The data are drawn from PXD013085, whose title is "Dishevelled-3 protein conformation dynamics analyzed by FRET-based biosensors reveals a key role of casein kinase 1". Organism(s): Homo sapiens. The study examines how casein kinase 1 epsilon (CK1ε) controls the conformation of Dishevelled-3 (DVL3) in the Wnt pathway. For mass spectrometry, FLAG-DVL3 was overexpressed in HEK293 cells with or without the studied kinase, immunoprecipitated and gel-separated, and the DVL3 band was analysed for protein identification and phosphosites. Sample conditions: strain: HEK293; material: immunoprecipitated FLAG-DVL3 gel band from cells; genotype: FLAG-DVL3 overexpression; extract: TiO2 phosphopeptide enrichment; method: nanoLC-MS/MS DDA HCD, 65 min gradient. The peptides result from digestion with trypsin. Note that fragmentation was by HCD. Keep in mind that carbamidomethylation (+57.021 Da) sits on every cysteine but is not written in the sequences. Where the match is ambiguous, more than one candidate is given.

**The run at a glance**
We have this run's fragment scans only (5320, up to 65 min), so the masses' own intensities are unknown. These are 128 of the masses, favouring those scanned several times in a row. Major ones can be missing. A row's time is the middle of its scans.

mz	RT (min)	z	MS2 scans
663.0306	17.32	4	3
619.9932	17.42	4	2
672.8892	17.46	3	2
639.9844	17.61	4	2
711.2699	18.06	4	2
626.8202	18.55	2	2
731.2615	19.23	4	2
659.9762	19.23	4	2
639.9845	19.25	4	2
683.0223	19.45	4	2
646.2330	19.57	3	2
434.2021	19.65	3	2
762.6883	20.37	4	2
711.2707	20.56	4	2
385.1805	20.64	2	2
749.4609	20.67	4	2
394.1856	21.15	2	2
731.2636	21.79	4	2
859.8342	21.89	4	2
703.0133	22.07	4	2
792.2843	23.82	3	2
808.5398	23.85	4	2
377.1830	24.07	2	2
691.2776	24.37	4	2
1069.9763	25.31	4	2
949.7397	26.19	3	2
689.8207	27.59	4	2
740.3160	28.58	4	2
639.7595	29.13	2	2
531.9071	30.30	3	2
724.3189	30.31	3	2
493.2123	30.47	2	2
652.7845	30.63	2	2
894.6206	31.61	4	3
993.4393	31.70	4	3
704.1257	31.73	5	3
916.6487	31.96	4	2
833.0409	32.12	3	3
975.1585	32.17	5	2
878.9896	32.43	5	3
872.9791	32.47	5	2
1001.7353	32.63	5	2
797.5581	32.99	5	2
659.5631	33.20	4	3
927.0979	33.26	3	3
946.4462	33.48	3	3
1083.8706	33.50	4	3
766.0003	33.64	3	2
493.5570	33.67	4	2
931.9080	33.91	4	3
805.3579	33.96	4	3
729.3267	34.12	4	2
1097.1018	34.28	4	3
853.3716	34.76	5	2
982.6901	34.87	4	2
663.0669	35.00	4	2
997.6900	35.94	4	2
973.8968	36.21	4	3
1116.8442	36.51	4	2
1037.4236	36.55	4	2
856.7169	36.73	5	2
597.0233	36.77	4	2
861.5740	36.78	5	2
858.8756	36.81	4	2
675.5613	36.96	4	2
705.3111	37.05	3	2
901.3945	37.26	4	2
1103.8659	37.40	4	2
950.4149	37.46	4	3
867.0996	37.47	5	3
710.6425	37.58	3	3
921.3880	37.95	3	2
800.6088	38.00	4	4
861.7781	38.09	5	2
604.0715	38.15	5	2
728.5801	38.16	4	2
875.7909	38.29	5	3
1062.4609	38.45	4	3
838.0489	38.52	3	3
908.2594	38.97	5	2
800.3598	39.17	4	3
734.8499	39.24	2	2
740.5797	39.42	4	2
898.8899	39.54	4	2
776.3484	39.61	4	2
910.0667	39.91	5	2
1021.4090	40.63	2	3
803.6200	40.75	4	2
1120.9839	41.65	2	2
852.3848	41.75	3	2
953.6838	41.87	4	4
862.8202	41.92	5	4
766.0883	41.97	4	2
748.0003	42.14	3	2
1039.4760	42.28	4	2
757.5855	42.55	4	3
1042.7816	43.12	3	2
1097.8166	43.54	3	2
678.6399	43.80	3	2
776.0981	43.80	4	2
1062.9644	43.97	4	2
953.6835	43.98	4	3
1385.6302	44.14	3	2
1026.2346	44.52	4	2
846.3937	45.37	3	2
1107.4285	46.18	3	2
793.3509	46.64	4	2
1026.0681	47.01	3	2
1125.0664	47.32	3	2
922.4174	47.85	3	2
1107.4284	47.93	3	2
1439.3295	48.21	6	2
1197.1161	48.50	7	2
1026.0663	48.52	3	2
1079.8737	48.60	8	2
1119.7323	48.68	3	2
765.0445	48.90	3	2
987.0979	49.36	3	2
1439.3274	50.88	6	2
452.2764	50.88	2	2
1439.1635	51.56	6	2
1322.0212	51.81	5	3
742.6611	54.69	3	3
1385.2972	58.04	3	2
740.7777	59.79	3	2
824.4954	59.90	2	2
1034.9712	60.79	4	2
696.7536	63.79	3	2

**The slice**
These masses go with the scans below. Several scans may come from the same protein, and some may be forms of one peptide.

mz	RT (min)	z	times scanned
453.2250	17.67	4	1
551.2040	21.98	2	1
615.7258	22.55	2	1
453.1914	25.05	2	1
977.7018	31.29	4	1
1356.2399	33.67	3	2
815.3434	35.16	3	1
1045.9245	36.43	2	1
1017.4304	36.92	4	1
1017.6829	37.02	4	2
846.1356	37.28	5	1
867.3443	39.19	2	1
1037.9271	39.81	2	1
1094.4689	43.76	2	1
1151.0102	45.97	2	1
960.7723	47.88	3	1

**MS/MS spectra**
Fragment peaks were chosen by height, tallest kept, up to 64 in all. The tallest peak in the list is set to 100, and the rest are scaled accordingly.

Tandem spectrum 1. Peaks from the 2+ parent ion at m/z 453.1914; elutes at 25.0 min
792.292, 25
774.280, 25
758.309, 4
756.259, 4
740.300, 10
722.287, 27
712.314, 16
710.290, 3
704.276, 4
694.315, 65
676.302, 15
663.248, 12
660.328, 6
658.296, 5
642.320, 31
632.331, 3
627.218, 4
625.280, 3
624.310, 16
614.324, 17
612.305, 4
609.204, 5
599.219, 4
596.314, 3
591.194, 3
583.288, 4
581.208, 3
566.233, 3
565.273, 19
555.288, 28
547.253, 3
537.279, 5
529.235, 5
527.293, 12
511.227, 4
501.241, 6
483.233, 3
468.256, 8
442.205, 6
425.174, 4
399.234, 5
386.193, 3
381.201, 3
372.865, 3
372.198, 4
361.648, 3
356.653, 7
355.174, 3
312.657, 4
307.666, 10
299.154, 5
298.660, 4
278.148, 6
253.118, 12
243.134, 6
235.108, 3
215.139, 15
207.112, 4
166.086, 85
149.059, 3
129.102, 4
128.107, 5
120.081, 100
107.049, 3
Fragment annotation: y(1)+ at 166.086; y(2)+ at 253.118; y(5)+ at 663.248; y(6)+ at 792.292; b(2)+ at 243.134; b(3)+ at 399.234; b(4)+ at 566.233; b(6)+ at 740.300; y(2)-H2O+ at 235.108; y(5)-H3PO4+ at 565.273; y(6)-H3PO4+ at 694.315; y(6)-H2O+ at 774.280; b(4)-H3PO4+ at 468.256; b(5)-H3PO4+ at 555.288; b(5)-H3PO4++ at 278.148; b(6)-H3PO4+ at 642.320; b(6)-H2O+ at 722.287; b(6)-H2O++ at 361.648; a(2)+ at 215.139; imm(F) at 120.081
Top candidate: IERS[Phospho]SSF
How sure: 0.95
From: Segment polarity protein dishevelled homolog DVL-3 (DVL3, Q92997)

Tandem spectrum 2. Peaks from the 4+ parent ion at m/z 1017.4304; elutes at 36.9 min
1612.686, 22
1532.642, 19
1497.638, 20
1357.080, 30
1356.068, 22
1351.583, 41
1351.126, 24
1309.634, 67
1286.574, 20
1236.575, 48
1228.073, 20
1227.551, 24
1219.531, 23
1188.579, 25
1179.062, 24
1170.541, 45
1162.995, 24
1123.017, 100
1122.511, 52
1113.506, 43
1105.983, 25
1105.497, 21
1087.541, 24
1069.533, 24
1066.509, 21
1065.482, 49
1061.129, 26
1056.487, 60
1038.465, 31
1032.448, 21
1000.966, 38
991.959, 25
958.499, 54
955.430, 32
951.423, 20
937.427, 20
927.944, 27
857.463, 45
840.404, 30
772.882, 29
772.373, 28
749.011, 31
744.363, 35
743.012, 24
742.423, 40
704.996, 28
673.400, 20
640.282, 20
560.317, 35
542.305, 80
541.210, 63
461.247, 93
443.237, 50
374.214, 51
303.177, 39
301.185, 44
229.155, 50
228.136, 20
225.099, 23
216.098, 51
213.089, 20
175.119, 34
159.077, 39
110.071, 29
Fragment annotation: y(1)+ at 175.119; y(2)+ at 303.177; y(3)+ at 374.214; y(4)+ at 541.210; y(5)+ at 640.282; y(7)+ at 840.404; y(8)+ at 955.430; y(9)+ at 1056.487; b(2)+ at 159.077; b(3)+ at 216.098; b(8)+ at 744.363; b(13)+ at 1309.634; b(15)++ at 772.373; b(21)++ at 1000.966; b(22)++ at 1065.482; b(23)++ at 1122.511; b(24)++ at 1179.062; b(25)++ at 1236.575; b(27)++ at 1351.126; y(4)-H3PO4+ at 443.237; y(5)-H3PO4+ at 542.305; y(7)-H3PO4+ at 742.423; y(8)-H3PO4+ at 857.463; y(8)-H2O+ at 937.427; y(9)-H3PO4+ at 958.499; y(9)-H2O+ at 1038.465; y(10)-H3PO4+ at 1087.541; y(13)-H3PO4+ at 1497.638; b(20)-H2O++ at 927.944; b(21)-H2O++ at 991.959; b(23)-H2O++ at 1113.506; b(24)-NH3++ at 1170.541; b(25)-H2O++ at 1227.551; b(25)-NH3++ at 1228.073; internal NL at 228.136; imm(H) at 110.071; b(23)++ isotope at 1123.017
Top candidate: TGGIGDSRPPSFHPHAGGGSQENLDNDT[Phospho]ETDSLVS[Phospho]AQR
How sure: 0.30
Other candidates: TGGIGDSRPPSFHPHAGGGSQENLDNDT[Phospho]ETDS[Phospho]LVSAQR, 0.25; TGGIGDSRPPSFHPHAGGGS[Phospho]QENLDNDTETDSLVS[Phospho]AQR, 0.25; TGGIGDSRPPSFHPHAGGGS[Phospho]QENLDNDTETDS[Phospho]LVSAQR, 0.20
From: Segment polarity protein dishevelled homolog DVL-3 (DVL3, Q92997)

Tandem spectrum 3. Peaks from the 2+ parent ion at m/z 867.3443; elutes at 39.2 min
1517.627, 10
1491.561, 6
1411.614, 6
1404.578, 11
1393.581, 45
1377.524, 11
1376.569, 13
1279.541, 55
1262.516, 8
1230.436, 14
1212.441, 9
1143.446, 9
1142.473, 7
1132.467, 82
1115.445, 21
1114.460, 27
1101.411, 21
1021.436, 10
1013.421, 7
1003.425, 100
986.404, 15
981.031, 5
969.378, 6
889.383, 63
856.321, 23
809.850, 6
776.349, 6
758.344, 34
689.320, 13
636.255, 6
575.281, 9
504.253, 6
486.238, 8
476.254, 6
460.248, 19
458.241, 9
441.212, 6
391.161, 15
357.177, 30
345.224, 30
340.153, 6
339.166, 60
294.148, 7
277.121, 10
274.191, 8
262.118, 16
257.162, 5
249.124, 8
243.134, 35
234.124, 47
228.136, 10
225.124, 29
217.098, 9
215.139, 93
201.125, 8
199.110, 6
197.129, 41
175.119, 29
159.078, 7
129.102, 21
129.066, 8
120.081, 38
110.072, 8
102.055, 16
Fragment annotation: y(1)+ at 175.119; y(2)+ at 274.191; y(3)+ at 345.224; y(4)+ at 460.248; y(5)+ at 575.281; y(6)+ at 689.320; y(7)+ at 856.321; y(9)+ at 1101.411; y(10)+ at 1230.436; y(11)+ at 1377.524; y(12)+ at 1491.561; b(2)+ at 243.134; b(3)+ at 357.177; b(4)+ at 504.253; y(2)-NH3+ at 257.162; y(7)-H3PO4+ at 758.344; y(8)-H3PO4+ at 889.383; y(9)-H3PO4+ at 1003.425; y(10)-H3PO4+ at 1132.467; y(10)-H2O+ at 1212.441; y(11)-H3PO4+ at 1279.541; y(12)-H3PO4+ at 1393.581; b(2)-H2O+ at 225.124; b(3)-H2O+ at 339.166; b(3)-NH3+ at 340.153; b(4)-H2O+ at 486.238; a(1)+ at 102.055; a(2)+ at 215.139; a(4)+ at 476.254; internal IN at 228.136; internal NF-CO at 234.124; internal FE-CO at 249.124; internal NF at 262.118; internal FE at 277.121; internal NFE at 391.161; imm(F) at 120.081
Top candidate: EINFENMS[Phospho]NDDAVR
How sure: 0.99
From: Segment polarity protein dishevelled homolog DVL-3 (DVL3, Q92997)

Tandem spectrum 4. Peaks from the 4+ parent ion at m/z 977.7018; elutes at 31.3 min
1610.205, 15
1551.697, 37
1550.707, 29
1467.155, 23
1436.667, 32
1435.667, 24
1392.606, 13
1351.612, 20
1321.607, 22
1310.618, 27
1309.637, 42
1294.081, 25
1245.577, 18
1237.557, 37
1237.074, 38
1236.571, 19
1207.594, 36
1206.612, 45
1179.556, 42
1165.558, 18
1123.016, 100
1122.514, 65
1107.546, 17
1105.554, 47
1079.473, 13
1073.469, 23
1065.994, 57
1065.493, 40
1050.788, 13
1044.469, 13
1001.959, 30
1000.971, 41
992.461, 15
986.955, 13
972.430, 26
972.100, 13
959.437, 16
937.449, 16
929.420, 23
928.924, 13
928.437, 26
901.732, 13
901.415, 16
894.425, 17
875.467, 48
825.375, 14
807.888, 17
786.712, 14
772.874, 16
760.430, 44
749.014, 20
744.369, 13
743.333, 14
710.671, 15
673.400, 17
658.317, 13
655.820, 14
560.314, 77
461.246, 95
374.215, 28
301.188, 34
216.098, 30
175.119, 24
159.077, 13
Fragment annotation: y(1)+ at 175.119; y(3)+ at 374.215; y(4)+ at 461.246; y(5)+ at 560.314; y(6)+ at 673.400; y(7)+ at 760.430; y(8)+ at 875.467; y(10)+ at 1105.554; y(11)+ at 1206.612; y(12)+ at 1321.607; y(13)+ at 1435.667; y(14)+ at 1550.707; b(2)+ at 159.077; b(3)+ at 216.098; b(8)+ at 744.369; b(13)+ at 1309.637; b(16)++ at 807.888; b(21)++ at 1000.971; b(22)++ at 1065.493; b(22)+++ at 710.671; b(23)++ at 1122.514; b(25)++ at 1236.571; b(20)-NH3++ at 928.437; b(21)-NH3++ at 992.461; b(28)-H2O++ at 1392.606; b(22)++ isotope at 1065.994; b(23)++ isotope at 1123.016; b(25)++ isotope at 1237.074; y(13)+ isotope at 1436.667
Top candidate: TGGIGDSRPPSFHPHAGGGSQENLDNDTETDSLVSAQR via the M+1 peak
How sure: 0.85
From: Segment polarity protein dishevelled homolog DVL-3 (DVL3, Q92997)

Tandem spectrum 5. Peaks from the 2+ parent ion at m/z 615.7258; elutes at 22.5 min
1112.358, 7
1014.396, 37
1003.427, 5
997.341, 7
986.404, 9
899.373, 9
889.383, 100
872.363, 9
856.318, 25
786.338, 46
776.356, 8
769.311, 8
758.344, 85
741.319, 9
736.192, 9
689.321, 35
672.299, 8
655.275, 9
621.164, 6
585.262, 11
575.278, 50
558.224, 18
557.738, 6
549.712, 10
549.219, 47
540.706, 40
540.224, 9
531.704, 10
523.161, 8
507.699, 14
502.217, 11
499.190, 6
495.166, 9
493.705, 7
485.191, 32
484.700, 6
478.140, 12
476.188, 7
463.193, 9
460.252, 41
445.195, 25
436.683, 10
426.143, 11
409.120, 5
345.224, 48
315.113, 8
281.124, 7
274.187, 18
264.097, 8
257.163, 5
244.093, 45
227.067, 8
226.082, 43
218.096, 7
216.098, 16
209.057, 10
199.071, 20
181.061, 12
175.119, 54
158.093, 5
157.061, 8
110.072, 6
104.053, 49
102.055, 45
Against scan 3, this peptide measures about 503.24 Da lighter. The peaks in common include that scan's y(1)+, y(2)+, y(3)+, y(4)+, y(5)+, y(6)+ and y(7)+.
Fragment annotation: y(1)+ at 175.119; y(2)+ at 274.187; y(3)+ at 345.224; y(4)+ at 460.252; y(5)+ at 575.278; y(6)+ at 689.321; y(7)+ at 856.318; b(2)+ at 244.093; y(1)-NH3+ at 158.093; y(2)-NH3+ at 257.163; y(6)-NH3+ at 672.299; y(7)-H3PO4+ at 758.344; y(8)-H3PO4+ at 889.383; y(8)-H3PO4++ at 445.195; y(9)-H3PO4+ at 1003.427; y(9)-H3PO4++ at 502.217; b(2)-H2O+ at 226.082; b(2)-NH3+ at 227.067; a(1)+ at 102.055; a(2)+ at 216.098; imm(M) at 104.053
Top candidate: ENMS[Phospho]NDDAVR
How sure: 0.99
From: Segment polarity protein dishevelled homolog DVL-3 (DVL3, Q92997) (or a close relative)

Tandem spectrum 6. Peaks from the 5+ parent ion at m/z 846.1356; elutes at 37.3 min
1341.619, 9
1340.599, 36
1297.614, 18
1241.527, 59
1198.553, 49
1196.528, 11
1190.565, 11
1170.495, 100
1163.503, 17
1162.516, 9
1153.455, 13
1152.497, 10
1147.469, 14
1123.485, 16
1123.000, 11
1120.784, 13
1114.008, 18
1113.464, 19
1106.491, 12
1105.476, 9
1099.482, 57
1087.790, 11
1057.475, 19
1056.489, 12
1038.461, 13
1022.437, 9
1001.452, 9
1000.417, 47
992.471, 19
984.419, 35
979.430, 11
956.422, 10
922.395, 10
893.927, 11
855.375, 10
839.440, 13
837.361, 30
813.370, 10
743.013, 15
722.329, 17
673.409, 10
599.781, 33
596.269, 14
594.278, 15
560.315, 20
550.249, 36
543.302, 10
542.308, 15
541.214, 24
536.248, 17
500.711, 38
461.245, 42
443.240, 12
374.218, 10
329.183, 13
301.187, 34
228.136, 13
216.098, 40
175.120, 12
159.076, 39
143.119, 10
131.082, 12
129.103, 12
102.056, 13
Fragment annotation: y(1)+ at 175.120; y(3)+ at 374.218; y(4)+ at 461.245; y(5)+ at 560.315; y(6)+ at 673.409; b(2)+ at 159.076; b(3)+ at 216.098; b(4)+ at 329.183; b(11)+ at 1105.476; b(23)++ at 1162.516; y(4)-H2O+ at 443.240; y(5)-H2O+ at 542.308; y(5)-NH3+ at 543.302; y(9)-H3PO4+ at 1038.461; b(10)-H2O+ at 1000.417; b(10)-H2O++ at 500.711; b(22)-H3PO4++ at 1056.489; a(2)+ at 131.082; a(4)+ at 301.187; internal GGI at 228.136; imm(E) at 102.056
Top candidate: TGGIGDS[Phospho]RPPSFHPHAGGGSQENLDNDT[Phospho]ET[Phospho]DS[Phospho]LVSAQR
How sure: 0.20
Other candidates: TGGIGDSRPPSFHPHAGGGS[Phospho]QENLDNDT[Phospho]ET[Phospho]DS[Phospho]LVSAQR, 0.15; TGGIGDSRPPS[Phospho]FHPHAGGGSQENLDNDT[Phospho]ET[Phospho]DS[Phospho]LVSAQR, 0.10; TGGIGDS[Phospho]RPPSFHPHAGGGSQENLDNDT[Phospho]ETDS[Phospho]LVS[Phospho]AQR, 0.05
From: Segment polarity protein dishevelled homolog DVL-3 (DVL3, Q92997), if the peptide is right

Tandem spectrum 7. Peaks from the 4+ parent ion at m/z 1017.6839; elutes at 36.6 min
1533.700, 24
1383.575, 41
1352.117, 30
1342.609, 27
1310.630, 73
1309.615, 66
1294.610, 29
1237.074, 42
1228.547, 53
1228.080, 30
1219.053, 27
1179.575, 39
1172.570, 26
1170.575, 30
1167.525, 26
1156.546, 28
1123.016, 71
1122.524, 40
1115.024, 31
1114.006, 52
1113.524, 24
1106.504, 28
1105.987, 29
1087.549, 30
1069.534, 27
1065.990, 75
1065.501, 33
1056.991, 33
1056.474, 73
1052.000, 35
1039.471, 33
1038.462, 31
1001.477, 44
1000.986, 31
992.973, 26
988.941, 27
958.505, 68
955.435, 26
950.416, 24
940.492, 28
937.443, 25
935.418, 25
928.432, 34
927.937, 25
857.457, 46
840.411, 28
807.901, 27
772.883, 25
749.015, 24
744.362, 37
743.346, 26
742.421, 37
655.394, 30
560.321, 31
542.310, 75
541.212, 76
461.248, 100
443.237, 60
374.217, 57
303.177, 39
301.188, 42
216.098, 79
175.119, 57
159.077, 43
Fragment annotation: y(1)+ at 175.119; y(2)+ at 303.177; y(3)+ at 374.217; y(4)+ at 541.212; y(7)+ at 840.411; y(8)+ at 955.435; y(9)+ at 1056.474; b(2)+ at 159.077; b(3)+ at 216.098; b(8)+ at 744.362; b(12)+ at 1172.570; b(13)+ at 1309.615; b(16)++ at 807.901; b(24)++ at 1219.053; y(4)-H3PO4+ at 443.237; y(5)-H3PO4+ at 542.310; y(6)-H3PO4+ at 655.394; y(7)-H3PO4+ at 742.421; y(8)-H3PO4+ at 857.457; y(9)-H3PO4+ at 958.505; y(9)-H2O+ at 1038.462; y(10)-H3PO4+ at 1087.549; y(10)-H2O+ at 1167.525; y(12)-H2O+ at 1383.575; b(20)-H3PO4++ at 927.937; b(23)-H3PO4++ at 1113.524; b(20)-H3PO4++ isotope at 928.432; y(9)-H2O+ isotope at 1039.471
Top candidate: TGGIGDSRPPSFHPHAGGGS[Phospho]QENLDNDTETDSLVS[Phospho]AQR via the M+1 peak
How sure: 0.65
Other candidates: TGGIGDSRPPSFHPHAGGGSQENLDNDT[Phospho]ETDSLVS[Phospho]AQR via the M+1 peak, 0.25
From: Segment polarity protein dishevelled homolog DVL-3 (DVL3, Q92997)

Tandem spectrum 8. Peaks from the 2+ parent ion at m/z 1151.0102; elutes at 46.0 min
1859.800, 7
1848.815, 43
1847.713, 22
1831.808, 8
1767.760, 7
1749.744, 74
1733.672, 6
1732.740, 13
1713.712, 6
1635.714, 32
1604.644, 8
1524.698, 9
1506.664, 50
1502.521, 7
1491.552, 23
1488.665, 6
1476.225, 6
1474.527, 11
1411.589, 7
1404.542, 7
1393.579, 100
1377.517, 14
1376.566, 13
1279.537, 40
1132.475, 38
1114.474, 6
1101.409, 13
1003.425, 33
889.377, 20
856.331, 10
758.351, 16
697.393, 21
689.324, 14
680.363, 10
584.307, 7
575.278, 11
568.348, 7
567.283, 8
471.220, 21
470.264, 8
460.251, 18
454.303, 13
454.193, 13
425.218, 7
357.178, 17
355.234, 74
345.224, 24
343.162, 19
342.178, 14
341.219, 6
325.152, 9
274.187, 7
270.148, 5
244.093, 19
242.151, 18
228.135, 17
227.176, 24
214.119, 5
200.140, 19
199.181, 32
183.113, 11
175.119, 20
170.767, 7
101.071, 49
Compared with scan 3, the neutral mass is about 567.33 Da heavier. The peaks in common include that scan's y(3)+, y(4)+, y(5)+, y(6)+, y(7)+, y(9)+, y(11)+ and y(12)+.
Fragment annotation: y(1)+ at 175.119; y(2)+ at 274.187; y(3)+ at 345.224; y(4)+ at 460.251; y(5)+ at 575.278; y(6)+ at 689.324; y(7)+ at 856.331; y(9)+ at 1101.409; y(11)+ at 1377.517; y(12)+ at 1491.552; y(13)+ at 1604.644; y(14)+ at 1733.672; y(15)+ at 1847.713; b(2)+ at 227.176; b(3)+ at 355.234; b(4)+ at 454.303; b(5)+ at 568.348; b(6)+ at 697.393; y(7)-H3PO4+ at 758.351; y(8)-H3PO4+ at 889.377; y(9)-H3PO4+ at 1003.425; y(10)-H3PO4+ at 1132.475; y(11)-H3PO4+ at 1279.537; y(12)-H3PO4+ at 1393.579; y(12)-NH3+ at 1474.527; y(13)-H3PO4+ at 1506.664; y(14)-H3PO4+ at 1635.714; y(15)-H3PO4+ at 1749.744; y(16)-H3PO4+ at 1848.815; b(6)-NH3+ at 680.363; a(2)+ at 199.181; internal QV-CO at 200.140; internal VN at 214.119; internal QV at 228.135; internal LQ at 242.151; internal NE at 244.093; internal VNE-H2O at 325.152; internal LQV at 341.219; internal QVN at 342.178; internal VNE at 343.162; internal NEI at 357.178; internal QVNE at 471.220; imm(Q) at 101.071
Top candidate: LLQVNEINFENMS[Phospho]NDDAVR
How sure: 0.99
From: Segment polarity protein dishevelled homolog DVL-3 (DVL3, Q92997)

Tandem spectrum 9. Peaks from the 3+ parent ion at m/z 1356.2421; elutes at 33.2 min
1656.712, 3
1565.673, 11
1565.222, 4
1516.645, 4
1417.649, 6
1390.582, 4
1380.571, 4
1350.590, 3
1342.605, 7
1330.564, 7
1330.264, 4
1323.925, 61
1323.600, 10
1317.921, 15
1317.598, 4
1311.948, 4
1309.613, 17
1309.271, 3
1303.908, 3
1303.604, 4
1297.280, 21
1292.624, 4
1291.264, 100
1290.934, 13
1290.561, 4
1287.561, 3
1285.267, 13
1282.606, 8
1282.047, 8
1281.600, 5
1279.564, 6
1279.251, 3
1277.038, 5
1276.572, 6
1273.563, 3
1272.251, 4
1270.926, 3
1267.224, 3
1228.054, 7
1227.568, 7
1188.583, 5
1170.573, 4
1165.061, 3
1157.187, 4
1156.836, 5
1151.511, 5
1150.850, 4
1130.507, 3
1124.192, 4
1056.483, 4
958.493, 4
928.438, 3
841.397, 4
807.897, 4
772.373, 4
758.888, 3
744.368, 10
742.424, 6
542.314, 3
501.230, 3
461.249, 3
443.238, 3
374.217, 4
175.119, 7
Fragment annotation: y(1)+ at 175.119; y(3)+ at 374.217; y(4)+ at 461.249; y(9)+ at 1056.483; b(6)+ at 501.230; b(8)+ at 744.368; b(13)+ at 1309.613; b(15)++ at 772.373; b(16)++ at 807.897; b(25)++ at 1276.572; y(4)-H2O+ at 443.238; y(5)-H2O+ at 542.314; y(7)-H3PO4+ at 742.424; y(9)-H3PO4+ at 958.493; y(11)-H3PO4+ at 1188.583; y(12)-H3PO4+ at 1303.604; y(13)-H3PO4+ at 1417.649; y(24)-H3PO4++ at 1282.047; y(25)-H3PO4++ at 1330.564; b(13)-NH3+ at 1292.624; b(25)-H3PO4++ at 1227.568; parent-H3PO4+++ at 1323.600; parent-NH3+++ at 1350.590
Top candidate: TGGIGDSRPPSFHPHAGGGS[Phospho]QENLDNDTETDS[Phospho]LVSAQR
How sure: 0.55
Other candidates: TGGIGDSRPPSFHPHAGGGS[Phospho]QENLDNDTETDSLVS[Phospho]AQR, 0.30
From: Segment polarity protein dishevelled homolog DVL-3 (DVL3, Q92997)

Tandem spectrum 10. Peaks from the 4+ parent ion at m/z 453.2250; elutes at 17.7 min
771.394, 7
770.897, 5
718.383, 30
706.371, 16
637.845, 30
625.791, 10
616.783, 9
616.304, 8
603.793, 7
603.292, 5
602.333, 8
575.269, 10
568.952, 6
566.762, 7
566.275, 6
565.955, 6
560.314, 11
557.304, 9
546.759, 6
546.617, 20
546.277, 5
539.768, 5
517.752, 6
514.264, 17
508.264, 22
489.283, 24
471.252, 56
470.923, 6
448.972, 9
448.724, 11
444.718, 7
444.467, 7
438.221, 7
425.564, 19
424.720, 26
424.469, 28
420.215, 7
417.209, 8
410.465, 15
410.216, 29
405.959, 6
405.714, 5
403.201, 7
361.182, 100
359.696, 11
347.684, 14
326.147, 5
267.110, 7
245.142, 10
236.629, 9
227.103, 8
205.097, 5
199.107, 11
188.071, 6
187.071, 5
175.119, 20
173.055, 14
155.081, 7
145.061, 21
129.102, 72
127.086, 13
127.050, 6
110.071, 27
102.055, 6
Fragment annotation: y(1)+ at 175.119; y(3)+ at 361.182; y(4)+ at 489.283; y(4)++ at 245.142; y(5)+ at 560.314; y(7)+ at 718.383; y(7)++ at 359.696; y(8)++ at 417.209; y(11)++ at 602.333; y(12)++ at 637.845; y(12)+++ at 425.564; y(13)++ at 706.371; y(13)+++ at 471.252; y(14)++ at 770.897; y(14)+++ at 514.264; y(15)+++ at 546.617; y(15)++++ at 410.216; y(16)++++ at 424.469; b(2)+ at 173.055; b(10)++ at 546.759; b(11)++ at 575.269; b(12)++ at 625.791; y(4)-NH3++ at 236.629; b(11)-NH3++ at 566.762; b(12)-H2O++ at 616.783; a(2)+ at 145.061; parent-H2O++++ at 448.724; parent-NH3++++ at 448.972; internal GP-CO at 127.086; internal GP at 155.081; internal GE at 187.071; internal PE-CO at 199.107; internal PE at 227.103; internal EH at 267.110; imm(E) at 102.055; imm(H) at 110.071; y(15)++++ isotope at 410.465; y(16)++++ isotope at 424.720; y(14)++ isotope at 771.394
Top candidate: DGPEHATRLN[Deamidated]GTAKGER
How sure: 0.98
From: Segment polarity protein dishevelled homolog DVL-3 (DVL3, Q92997)

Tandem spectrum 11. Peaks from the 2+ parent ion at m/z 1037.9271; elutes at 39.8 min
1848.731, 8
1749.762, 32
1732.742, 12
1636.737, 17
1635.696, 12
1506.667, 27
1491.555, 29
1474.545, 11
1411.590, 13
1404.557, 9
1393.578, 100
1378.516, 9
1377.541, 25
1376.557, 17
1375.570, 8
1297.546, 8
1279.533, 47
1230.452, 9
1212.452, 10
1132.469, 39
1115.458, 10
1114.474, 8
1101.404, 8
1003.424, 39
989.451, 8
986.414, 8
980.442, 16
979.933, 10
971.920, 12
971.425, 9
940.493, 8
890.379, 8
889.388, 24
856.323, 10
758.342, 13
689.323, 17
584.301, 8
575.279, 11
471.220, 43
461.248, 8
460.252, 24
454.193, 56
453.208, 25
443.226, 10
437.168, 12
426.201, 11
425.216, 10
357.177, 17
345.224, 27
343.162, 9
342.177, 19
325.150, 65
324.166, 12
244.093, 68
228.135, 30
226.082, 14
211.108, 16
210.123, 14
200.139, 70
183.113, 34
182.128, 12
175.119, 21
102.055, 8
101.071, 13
Compared with scan 8, the neutral mass is about 226.17 Da lighter. Shared peaks include that scan's y(1)+, y(3)+, y(4)+, y(5)+, y(6)+, y(7)+, y(9)+ and y(12)+. Shifted by that mass: scan 8's b(4)+ to 228.135 (b(2)+ here), b(5)+ to 342.177 (b(3)+ here), b(6)+ to 471.220 (b(4)+ here).
Fragment annotation: y(1)+ at 175.119; y(3)+ at 345.224; y(4)+ at 460.252; y(5)+ at 575.279; y(6)+ at 689.323; y(7)+ at 856.323; y(9)+ at 1101.404; y(10)+ at 1230.452; y(12)+ at 1491.555; b(2)+ at 228.135; b(3)+ at 342.177; b(4)+ at 471.220; b(5)+ at 584.301; y(4)-NH3+ at 443.226; y(7)-H3PO4+ at 758.342; y(8)-H3PO4+ at 889.388; y(9)-H3PO4+ at 1003.424; y(10)-H3PO4+ at 1132.469; y(11)-H3PO4+ at 1279.533; y(12)-H3PO4+ at 1393.578; y(12)-NH3+ at 1474.545; y(13)-H3PO4+ at 1506.667; y(14)-H3PO4+ at 1635.696; y(15)-H3PO4+ at 1749.762; b(2)-H2O+ at 210.123; b(2)-NH3+ at 211.108; b(3)-H2O+ at 324.166; b(3)-NH3+ at 325.150; b(4)-H2O+ at 453.208; b(4)-NH3+ at 454.193; a(1)+ at 101.071; a(2)+ at 200.139; internal NE-H2O at 226.082; internal NE at 244.093; internal VNE at 343.162; internal NEI at 357.177; imm(E) at 102.055
Top candidate: QVNEINFENMS[Phospho]NDDAVR
How sure: 0.99
From: Segment polarity protein dishevelled homolog DVL-3 (DVL3, Q92997)

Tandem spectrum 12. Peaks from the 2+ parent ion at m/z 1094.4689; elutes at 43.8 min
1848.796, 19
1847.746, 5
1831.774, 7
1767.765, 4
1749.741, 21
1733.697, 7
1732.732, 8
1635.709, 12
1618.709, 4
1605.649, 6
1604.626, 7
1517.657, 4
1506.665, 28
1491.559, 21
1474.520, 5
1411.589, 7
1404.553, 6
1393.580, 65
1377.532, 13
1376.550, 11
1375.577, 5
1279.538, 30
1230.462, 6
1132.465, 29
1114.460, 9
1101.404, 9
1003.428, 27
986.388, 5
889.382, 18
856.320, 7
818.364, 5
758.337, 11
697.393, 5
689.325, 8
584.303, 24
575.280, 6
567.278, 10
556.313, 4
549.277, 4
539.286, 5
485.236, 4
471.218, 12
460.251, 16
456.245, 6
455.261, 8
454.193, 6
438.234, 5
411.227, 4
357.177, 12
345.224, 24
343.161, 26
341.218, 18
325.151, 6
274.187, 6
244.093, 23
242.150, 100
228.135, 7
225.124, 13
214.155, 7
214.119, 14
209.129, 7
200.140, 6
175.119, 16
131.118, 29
Relative to scan 8, the neutral mass is about 113.08 Da lighter. Shared peaks include scan 8's y(3)+, y(4)+, y(5)+, y(6)+, y(7)+, y(9)+, y(12)+ and y(14)+. Moved by the same mass: scan 8's b(3)+ to 242.150 (b(2)+ here), b(4)+ to 341.218 (b(3)+ here), b(5)+ to 455.261 (b(4)+ here), b(6)+ to 584.303 (b(5)+ here).
Fragment annotation: y(1)+ at 175.119; y(2)+ at 274.187; y(3)+ at 345.224; y(4)+ at 460.251; y(5)+ at 575.280; y(6)+ at 689.325; y(7)+ at 856.320; y(9)+ at 1101.404; y(12)+ at 1491.559; y(14)+ at 1733.697; b(2)+ at 242.150; b(3)+ at 341.218; b(4)+ at 455.261; b(5)+ at 584.303; b(6)+ at 697.393; y(7)-H3PO4+ at 758.337; y(8)-H3PO4+ at 889.382; y(9)-H3PO4+ at 1003.428; y(10)-H3PO4+ at 1132.465; y(11)-H3PO4+ at 1279.538; y(12)-H3PO4+ at 1393.580; y(12)-NH3+ at 1474.520; y(13)-H3PO4+ at 1506.665; y(14)-H3PO4+ at 1635.709; y(14)-H3PO4++ at 818.364; y(15)-H3PO4+ at 1749.741; b(2)-NH3+ at 225.124; b(4)-NH3+ at 438.234; b(5)-NH3+ at 567.278; a(2)+ at 214.155; a(5)+ at 556.313; internal QV-CO at 200.140; internal VN at 214.119; internal QV at 228.135; internal NE at 244.093; internal VNE-H2O at 325.151; internal VNE at 343.161; internal NEI at 357.177; internal VNEI at 456.245; internal QVNE at 471.218
Top candidate: LQVNEINFENMS[Phospho]NDDAVR
How sure: 0.99
From: Segment polarity protein dishevelled homolog DVL-3 (DVL3, Q92997)

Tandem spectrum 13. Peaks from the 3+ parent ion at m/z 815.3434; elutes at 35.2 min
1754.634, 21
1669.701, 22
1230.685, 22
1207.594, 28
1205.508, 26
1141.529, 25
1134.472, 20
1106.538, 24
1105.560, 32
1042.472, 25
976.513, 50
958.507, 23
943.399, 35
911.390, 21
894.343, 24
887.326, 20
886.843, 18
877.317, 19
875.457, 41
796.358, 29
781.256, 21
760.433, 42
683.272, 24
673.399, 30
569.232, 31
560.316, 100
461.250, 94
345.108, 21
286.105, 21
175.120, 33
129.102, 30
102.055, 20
Fragment annotation: y(1)+ at 175.120; y(4)+ at 461.250; y(5)+ at 560.316; y(6)+ at 673.399; y(7)+ at 760.433; y(8)+ at 875.457; y(9)+ at 976.513; y(10)+ at 1105.560; b(8)+ at 781.256; b(9)+ at 894.343; y(9)-H2O+ at 958.507; b(7)-H3PO4+ at 569.232; b(8)-H3PO4+ at 683.272; b(9)-H3PO4+ at 796.358; b(9)-NH3+ at 877.317; b(10)-H3PO4+ at 911.390; b(17)-NH3+ at 1754.634; internal DND at 345.108; imm(E) at 102.055
Top candidate: AGGGS[Phospho]QENLDNDTETDSLVSAQR
How sure: 0.99
From: Segment polarity protein dishevelled homolog DVL-3 (DVL3, Q92997)

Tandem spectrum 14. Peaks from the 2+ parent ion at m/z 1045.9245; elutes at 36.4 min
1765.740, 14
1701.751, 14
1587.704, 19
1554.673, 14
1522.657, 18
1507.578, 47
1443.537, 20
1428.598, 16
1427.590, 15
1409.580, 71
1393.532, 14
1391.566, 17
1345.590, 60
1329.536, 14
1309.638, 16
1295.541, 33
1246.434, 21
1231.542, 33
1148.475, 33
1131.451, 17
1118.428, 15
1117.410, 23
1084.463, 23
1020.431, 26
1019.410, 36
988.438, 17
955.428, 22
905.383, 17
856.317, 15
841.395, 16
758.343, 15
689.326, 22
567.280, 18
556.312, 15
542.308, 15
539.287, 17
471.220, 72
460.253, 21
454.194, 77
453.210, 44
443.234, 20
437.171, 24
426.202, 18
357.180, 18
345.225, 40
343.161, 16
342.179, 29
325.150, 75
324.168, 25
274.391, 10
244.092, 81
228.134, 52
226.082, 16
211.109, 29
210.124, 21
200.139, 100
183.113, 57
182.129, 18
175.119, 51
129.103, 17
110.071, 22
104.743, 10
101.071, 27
Compared with scan 11, the neutral mass is about 15.99 Da heavier. Shared peaks include scan 11's b(2)+, b(3)+, b(4)+, y(1)+, y(3)+, y(4)+, y(6)+ and y(7)+. Shifted by that mass: that scan's y(9)+ to 1117.410, y(10)+ to 1246.434, y(12)+ to 1507.578.
Fragment annotation: y(1)+ at 175.119; y(3)+ at 345.225; y(4)+ at 460.253; y(6)+ at 689.326; y(7)+ at 856.317; y(9)+ at 1117.410; y(10)+ at 1246.434; y(11)+ at 1393.532; y(12)+ at 1507.578; b(2)+ at 228.134; b(3)+ at 342.179; b(4)+ at 471.220; y(7)-H3PO4+ at 758.343; y(8)-H3PO4+ at 905.383; y(9)-H3PO4+ at 1019.410; y(10)-H3PO4+ at 1148.475; y(11)-H3PO4+ at 1295.541; y(12)-H3PO4+ at 1409.580; y(13)-H3PO4+ at 1522.657; y(15)-H3PO4+ at 1765.740; b(2)-H2O+ at 210.124; b(2)-NH3+ at 211.109; b(3)-H2O+ at 324.168; b(3)-NH3+ at 325.150; b(4)-H2O+ at 453.210; b(4)-NH3+ at 454.194; b(5)-NH3+ at 567.280; a(1)+ at 101.071; a(2)+ at 200.139; internal NE-H2O at 226.082; internal NE at 244.092; internal VNE at 343.161; internal NEI at 357.180
Top candidate: QVNEINFENM[Oxidation]S[Phospho]NDDAVR
How sure: 0.99
From: Segment polarity protein dishevelled homolog DVL-3 (DVL3, Q92997)

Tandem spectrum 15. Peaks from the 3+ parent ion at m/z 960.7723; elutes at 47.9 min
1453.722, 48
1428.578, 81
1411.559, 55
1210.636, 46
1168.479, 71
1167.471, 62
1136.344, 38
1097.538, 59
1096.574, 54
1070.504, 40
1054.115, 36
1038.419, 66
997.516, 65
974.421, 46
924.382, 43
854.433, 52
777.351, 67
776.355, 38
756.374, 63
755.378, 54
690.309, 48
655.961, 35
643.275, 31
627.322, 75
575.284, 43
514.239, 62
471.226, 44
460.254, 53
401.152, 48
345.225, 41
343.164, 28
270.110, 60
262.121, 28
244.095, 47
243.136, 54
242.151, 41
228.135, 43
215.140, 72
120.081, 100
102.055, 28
Relative to scan 8, the neutral mass is about 579.29 Da heavier. The peaks in common include that scan's y(3)+, y(4)+ and y(5)+.
Fragment annotation: y(3)+ at 345.225; y(4)+ at 460.254; y(5)+ at 575.284; y(6)+ at 690.309; y(7)+ at 777.351; y(8)+ at 924.382; y(9)+ at 1038.419; y(10)+ at 1167.471; y(12)+ at 1428.578; b(2)+ at 243.136; b(6)+ at 643.275; b(7)+ at 756.374; b(9)+ at 997.516; b(10)+ at 1096.574; b(11)+ at 1210.636; y(9)-CH4SO+ at 974.421; y(12)-NH3+ at 1411.559; a(2)+ at 215.140; internal QV at 228.135; internal LQ at 242.151; internal NE at 244.095; internal NF at 262.121; internal PGD at 270.110; internal VNE at 343.164; internal PGDM at 401.152; internal QVNE at 471.226; internal PGDML at 514.239; internal PGDMLL at 627.322; imm(E) at 102.055; imm(F) at 120.081; y(10)+ isotope at 1168.479
Top candidate: IEPGDMLLQVNEINFENM[Oxidation]SN[Deamidated]DDAVR
How sure: 0.98
From: Segment polarity protein dishevelled homolog DVL-3 (DVL3, Q92997)

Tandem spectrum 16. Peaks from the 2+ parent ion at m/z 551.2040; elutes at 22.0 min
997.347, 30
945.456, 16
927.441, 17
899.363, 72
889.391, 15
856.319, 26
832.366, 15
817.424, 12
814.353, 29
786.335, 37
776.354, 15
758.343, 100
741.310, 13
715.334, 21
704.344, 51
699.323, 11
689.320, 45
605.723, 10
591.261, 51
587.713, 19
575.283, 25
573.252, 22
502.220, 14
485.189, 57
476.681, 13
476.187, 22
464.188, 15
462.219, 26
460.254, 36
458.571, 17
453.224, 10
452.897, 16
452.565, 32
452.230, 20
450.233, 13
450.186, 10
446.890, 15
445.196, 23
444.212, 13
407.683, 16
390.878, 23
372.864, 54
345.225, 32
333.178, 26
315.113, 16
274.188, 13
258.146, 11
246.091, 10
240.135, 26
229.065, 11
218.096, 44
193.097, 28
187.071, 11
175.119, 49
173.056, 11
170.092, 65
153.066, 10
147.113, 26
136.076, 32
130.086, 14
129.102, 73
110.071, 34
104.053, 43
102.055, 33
Against scan 5, the neutral mass is about 129.04 Da lighter. Recurring here: that scan's y(1)+, y(2)+, y(3)+, y(4)+, y(5)+, y(6)+ and y(7)+.
Fragment annotation: y(1)+ at 175.119; y(2)+ at 274.188; y(3)+ at 345.225; y(4)+ at 460.254; y(5)+ at 575.283; y(6)+ at 689.320; y(7)+ at 856.319; b(2)+ at 246.091; y(7)-H3PO4+ at 758.343; y(8)-H3PO4+ at 889.391; y(8)-H3PO4++ at 445.196; b(2)-NH3+ at 229.065; b(3)-H3PO4+ at 315.113; a(2)+ at 218.096; parent-H3PO4++ at 502.220; imm(M) at 104.053
Top candidate: NMS[Phospho]NDDAVR
How sure: 0.99
From: Segment polarity protein dishevelled homolog DVL-3 (DVL3, Q92997) (or a close relative)

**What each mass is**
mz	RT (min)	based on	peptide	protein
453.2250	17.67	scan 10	DGPEHATRLN[Deamidated]GTAKGER	DVL3
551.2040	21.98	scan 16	NMS[Phospho]NDDAVR	DVL3 (or a close relative)
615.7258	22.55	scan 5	ENMS[Phospho]NDDAVR	DVL3 (or a close relative)
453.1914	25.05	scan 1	IERS[Phospho]SSF	DVL3
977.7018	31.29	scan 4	TGGIGDSRPPSFHPHAGGGSQENLDNDTETDSLVSAQR via the M+1 peak	DVL3
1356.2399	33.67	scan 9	TGGIGDSRPPSFHPHAGGGS[Phospho]QENLDNDTETDS[Phospho]LVSAQR (site uncertain)	DVL3
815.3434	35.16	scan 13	AGGGS[Phospho]QENLDNDTETDSLVSAQR	DVL3
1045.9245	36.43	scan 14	QVNEINFENM[Oxidation]S[Phospho]NDDAVR	DVL3
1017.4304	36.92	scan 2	TGGIGDSRPPSFHPHAGGGSQENLDNDT[Phospho]ETDSLVS[Phospho]AQR (site uncertain)	DVL3
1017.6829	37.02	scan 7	TGGIGDSRPPSFHPHAGGGS[Phospho]QENLDNDTETDSLVS[Phospho]AQR via the M+1 peak (site uncertain)	DVL3
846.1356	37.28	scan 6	TGGIGDS[Phospho]RPPSFHPHAGGGSQENLDNDT[Phospho]ET[Phospho]DS[Phospho]LVSAQR (only a guess)	DVL3, if the peptide is right
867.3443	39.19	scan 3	EINFENMS[Phospho]NDDAVR	DVL3
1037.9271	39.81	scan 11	QVNEINFENMS[Phospho]NDDAVR	DVL3
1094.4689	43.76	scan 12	LQVNEINFENMS[Phospho]NDDAVR	DVL3
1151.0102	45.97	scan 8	LLQVNEINFENMS[Phospho]NDDAVR	DVL3
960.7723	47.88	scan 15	IEPGDMLLQVNEINFENM[Oxidation]SN[Deamidated]DDAVR	DVL3

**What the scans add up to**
- Scans 1, 2, 3, 4, 5, 7, 8, 9, 10, 11, 12, 13, 14, 15 and 16: 11 peptides of Segment polarity protein dishevelled homolog DVL-3 (DVL3, Q92997). These scans cover residues 106-143, 150-166, 229-235 and 293-317 of its 716 residues. 2 of the peptides could also come from a close relative. Scan 6 may belong here too.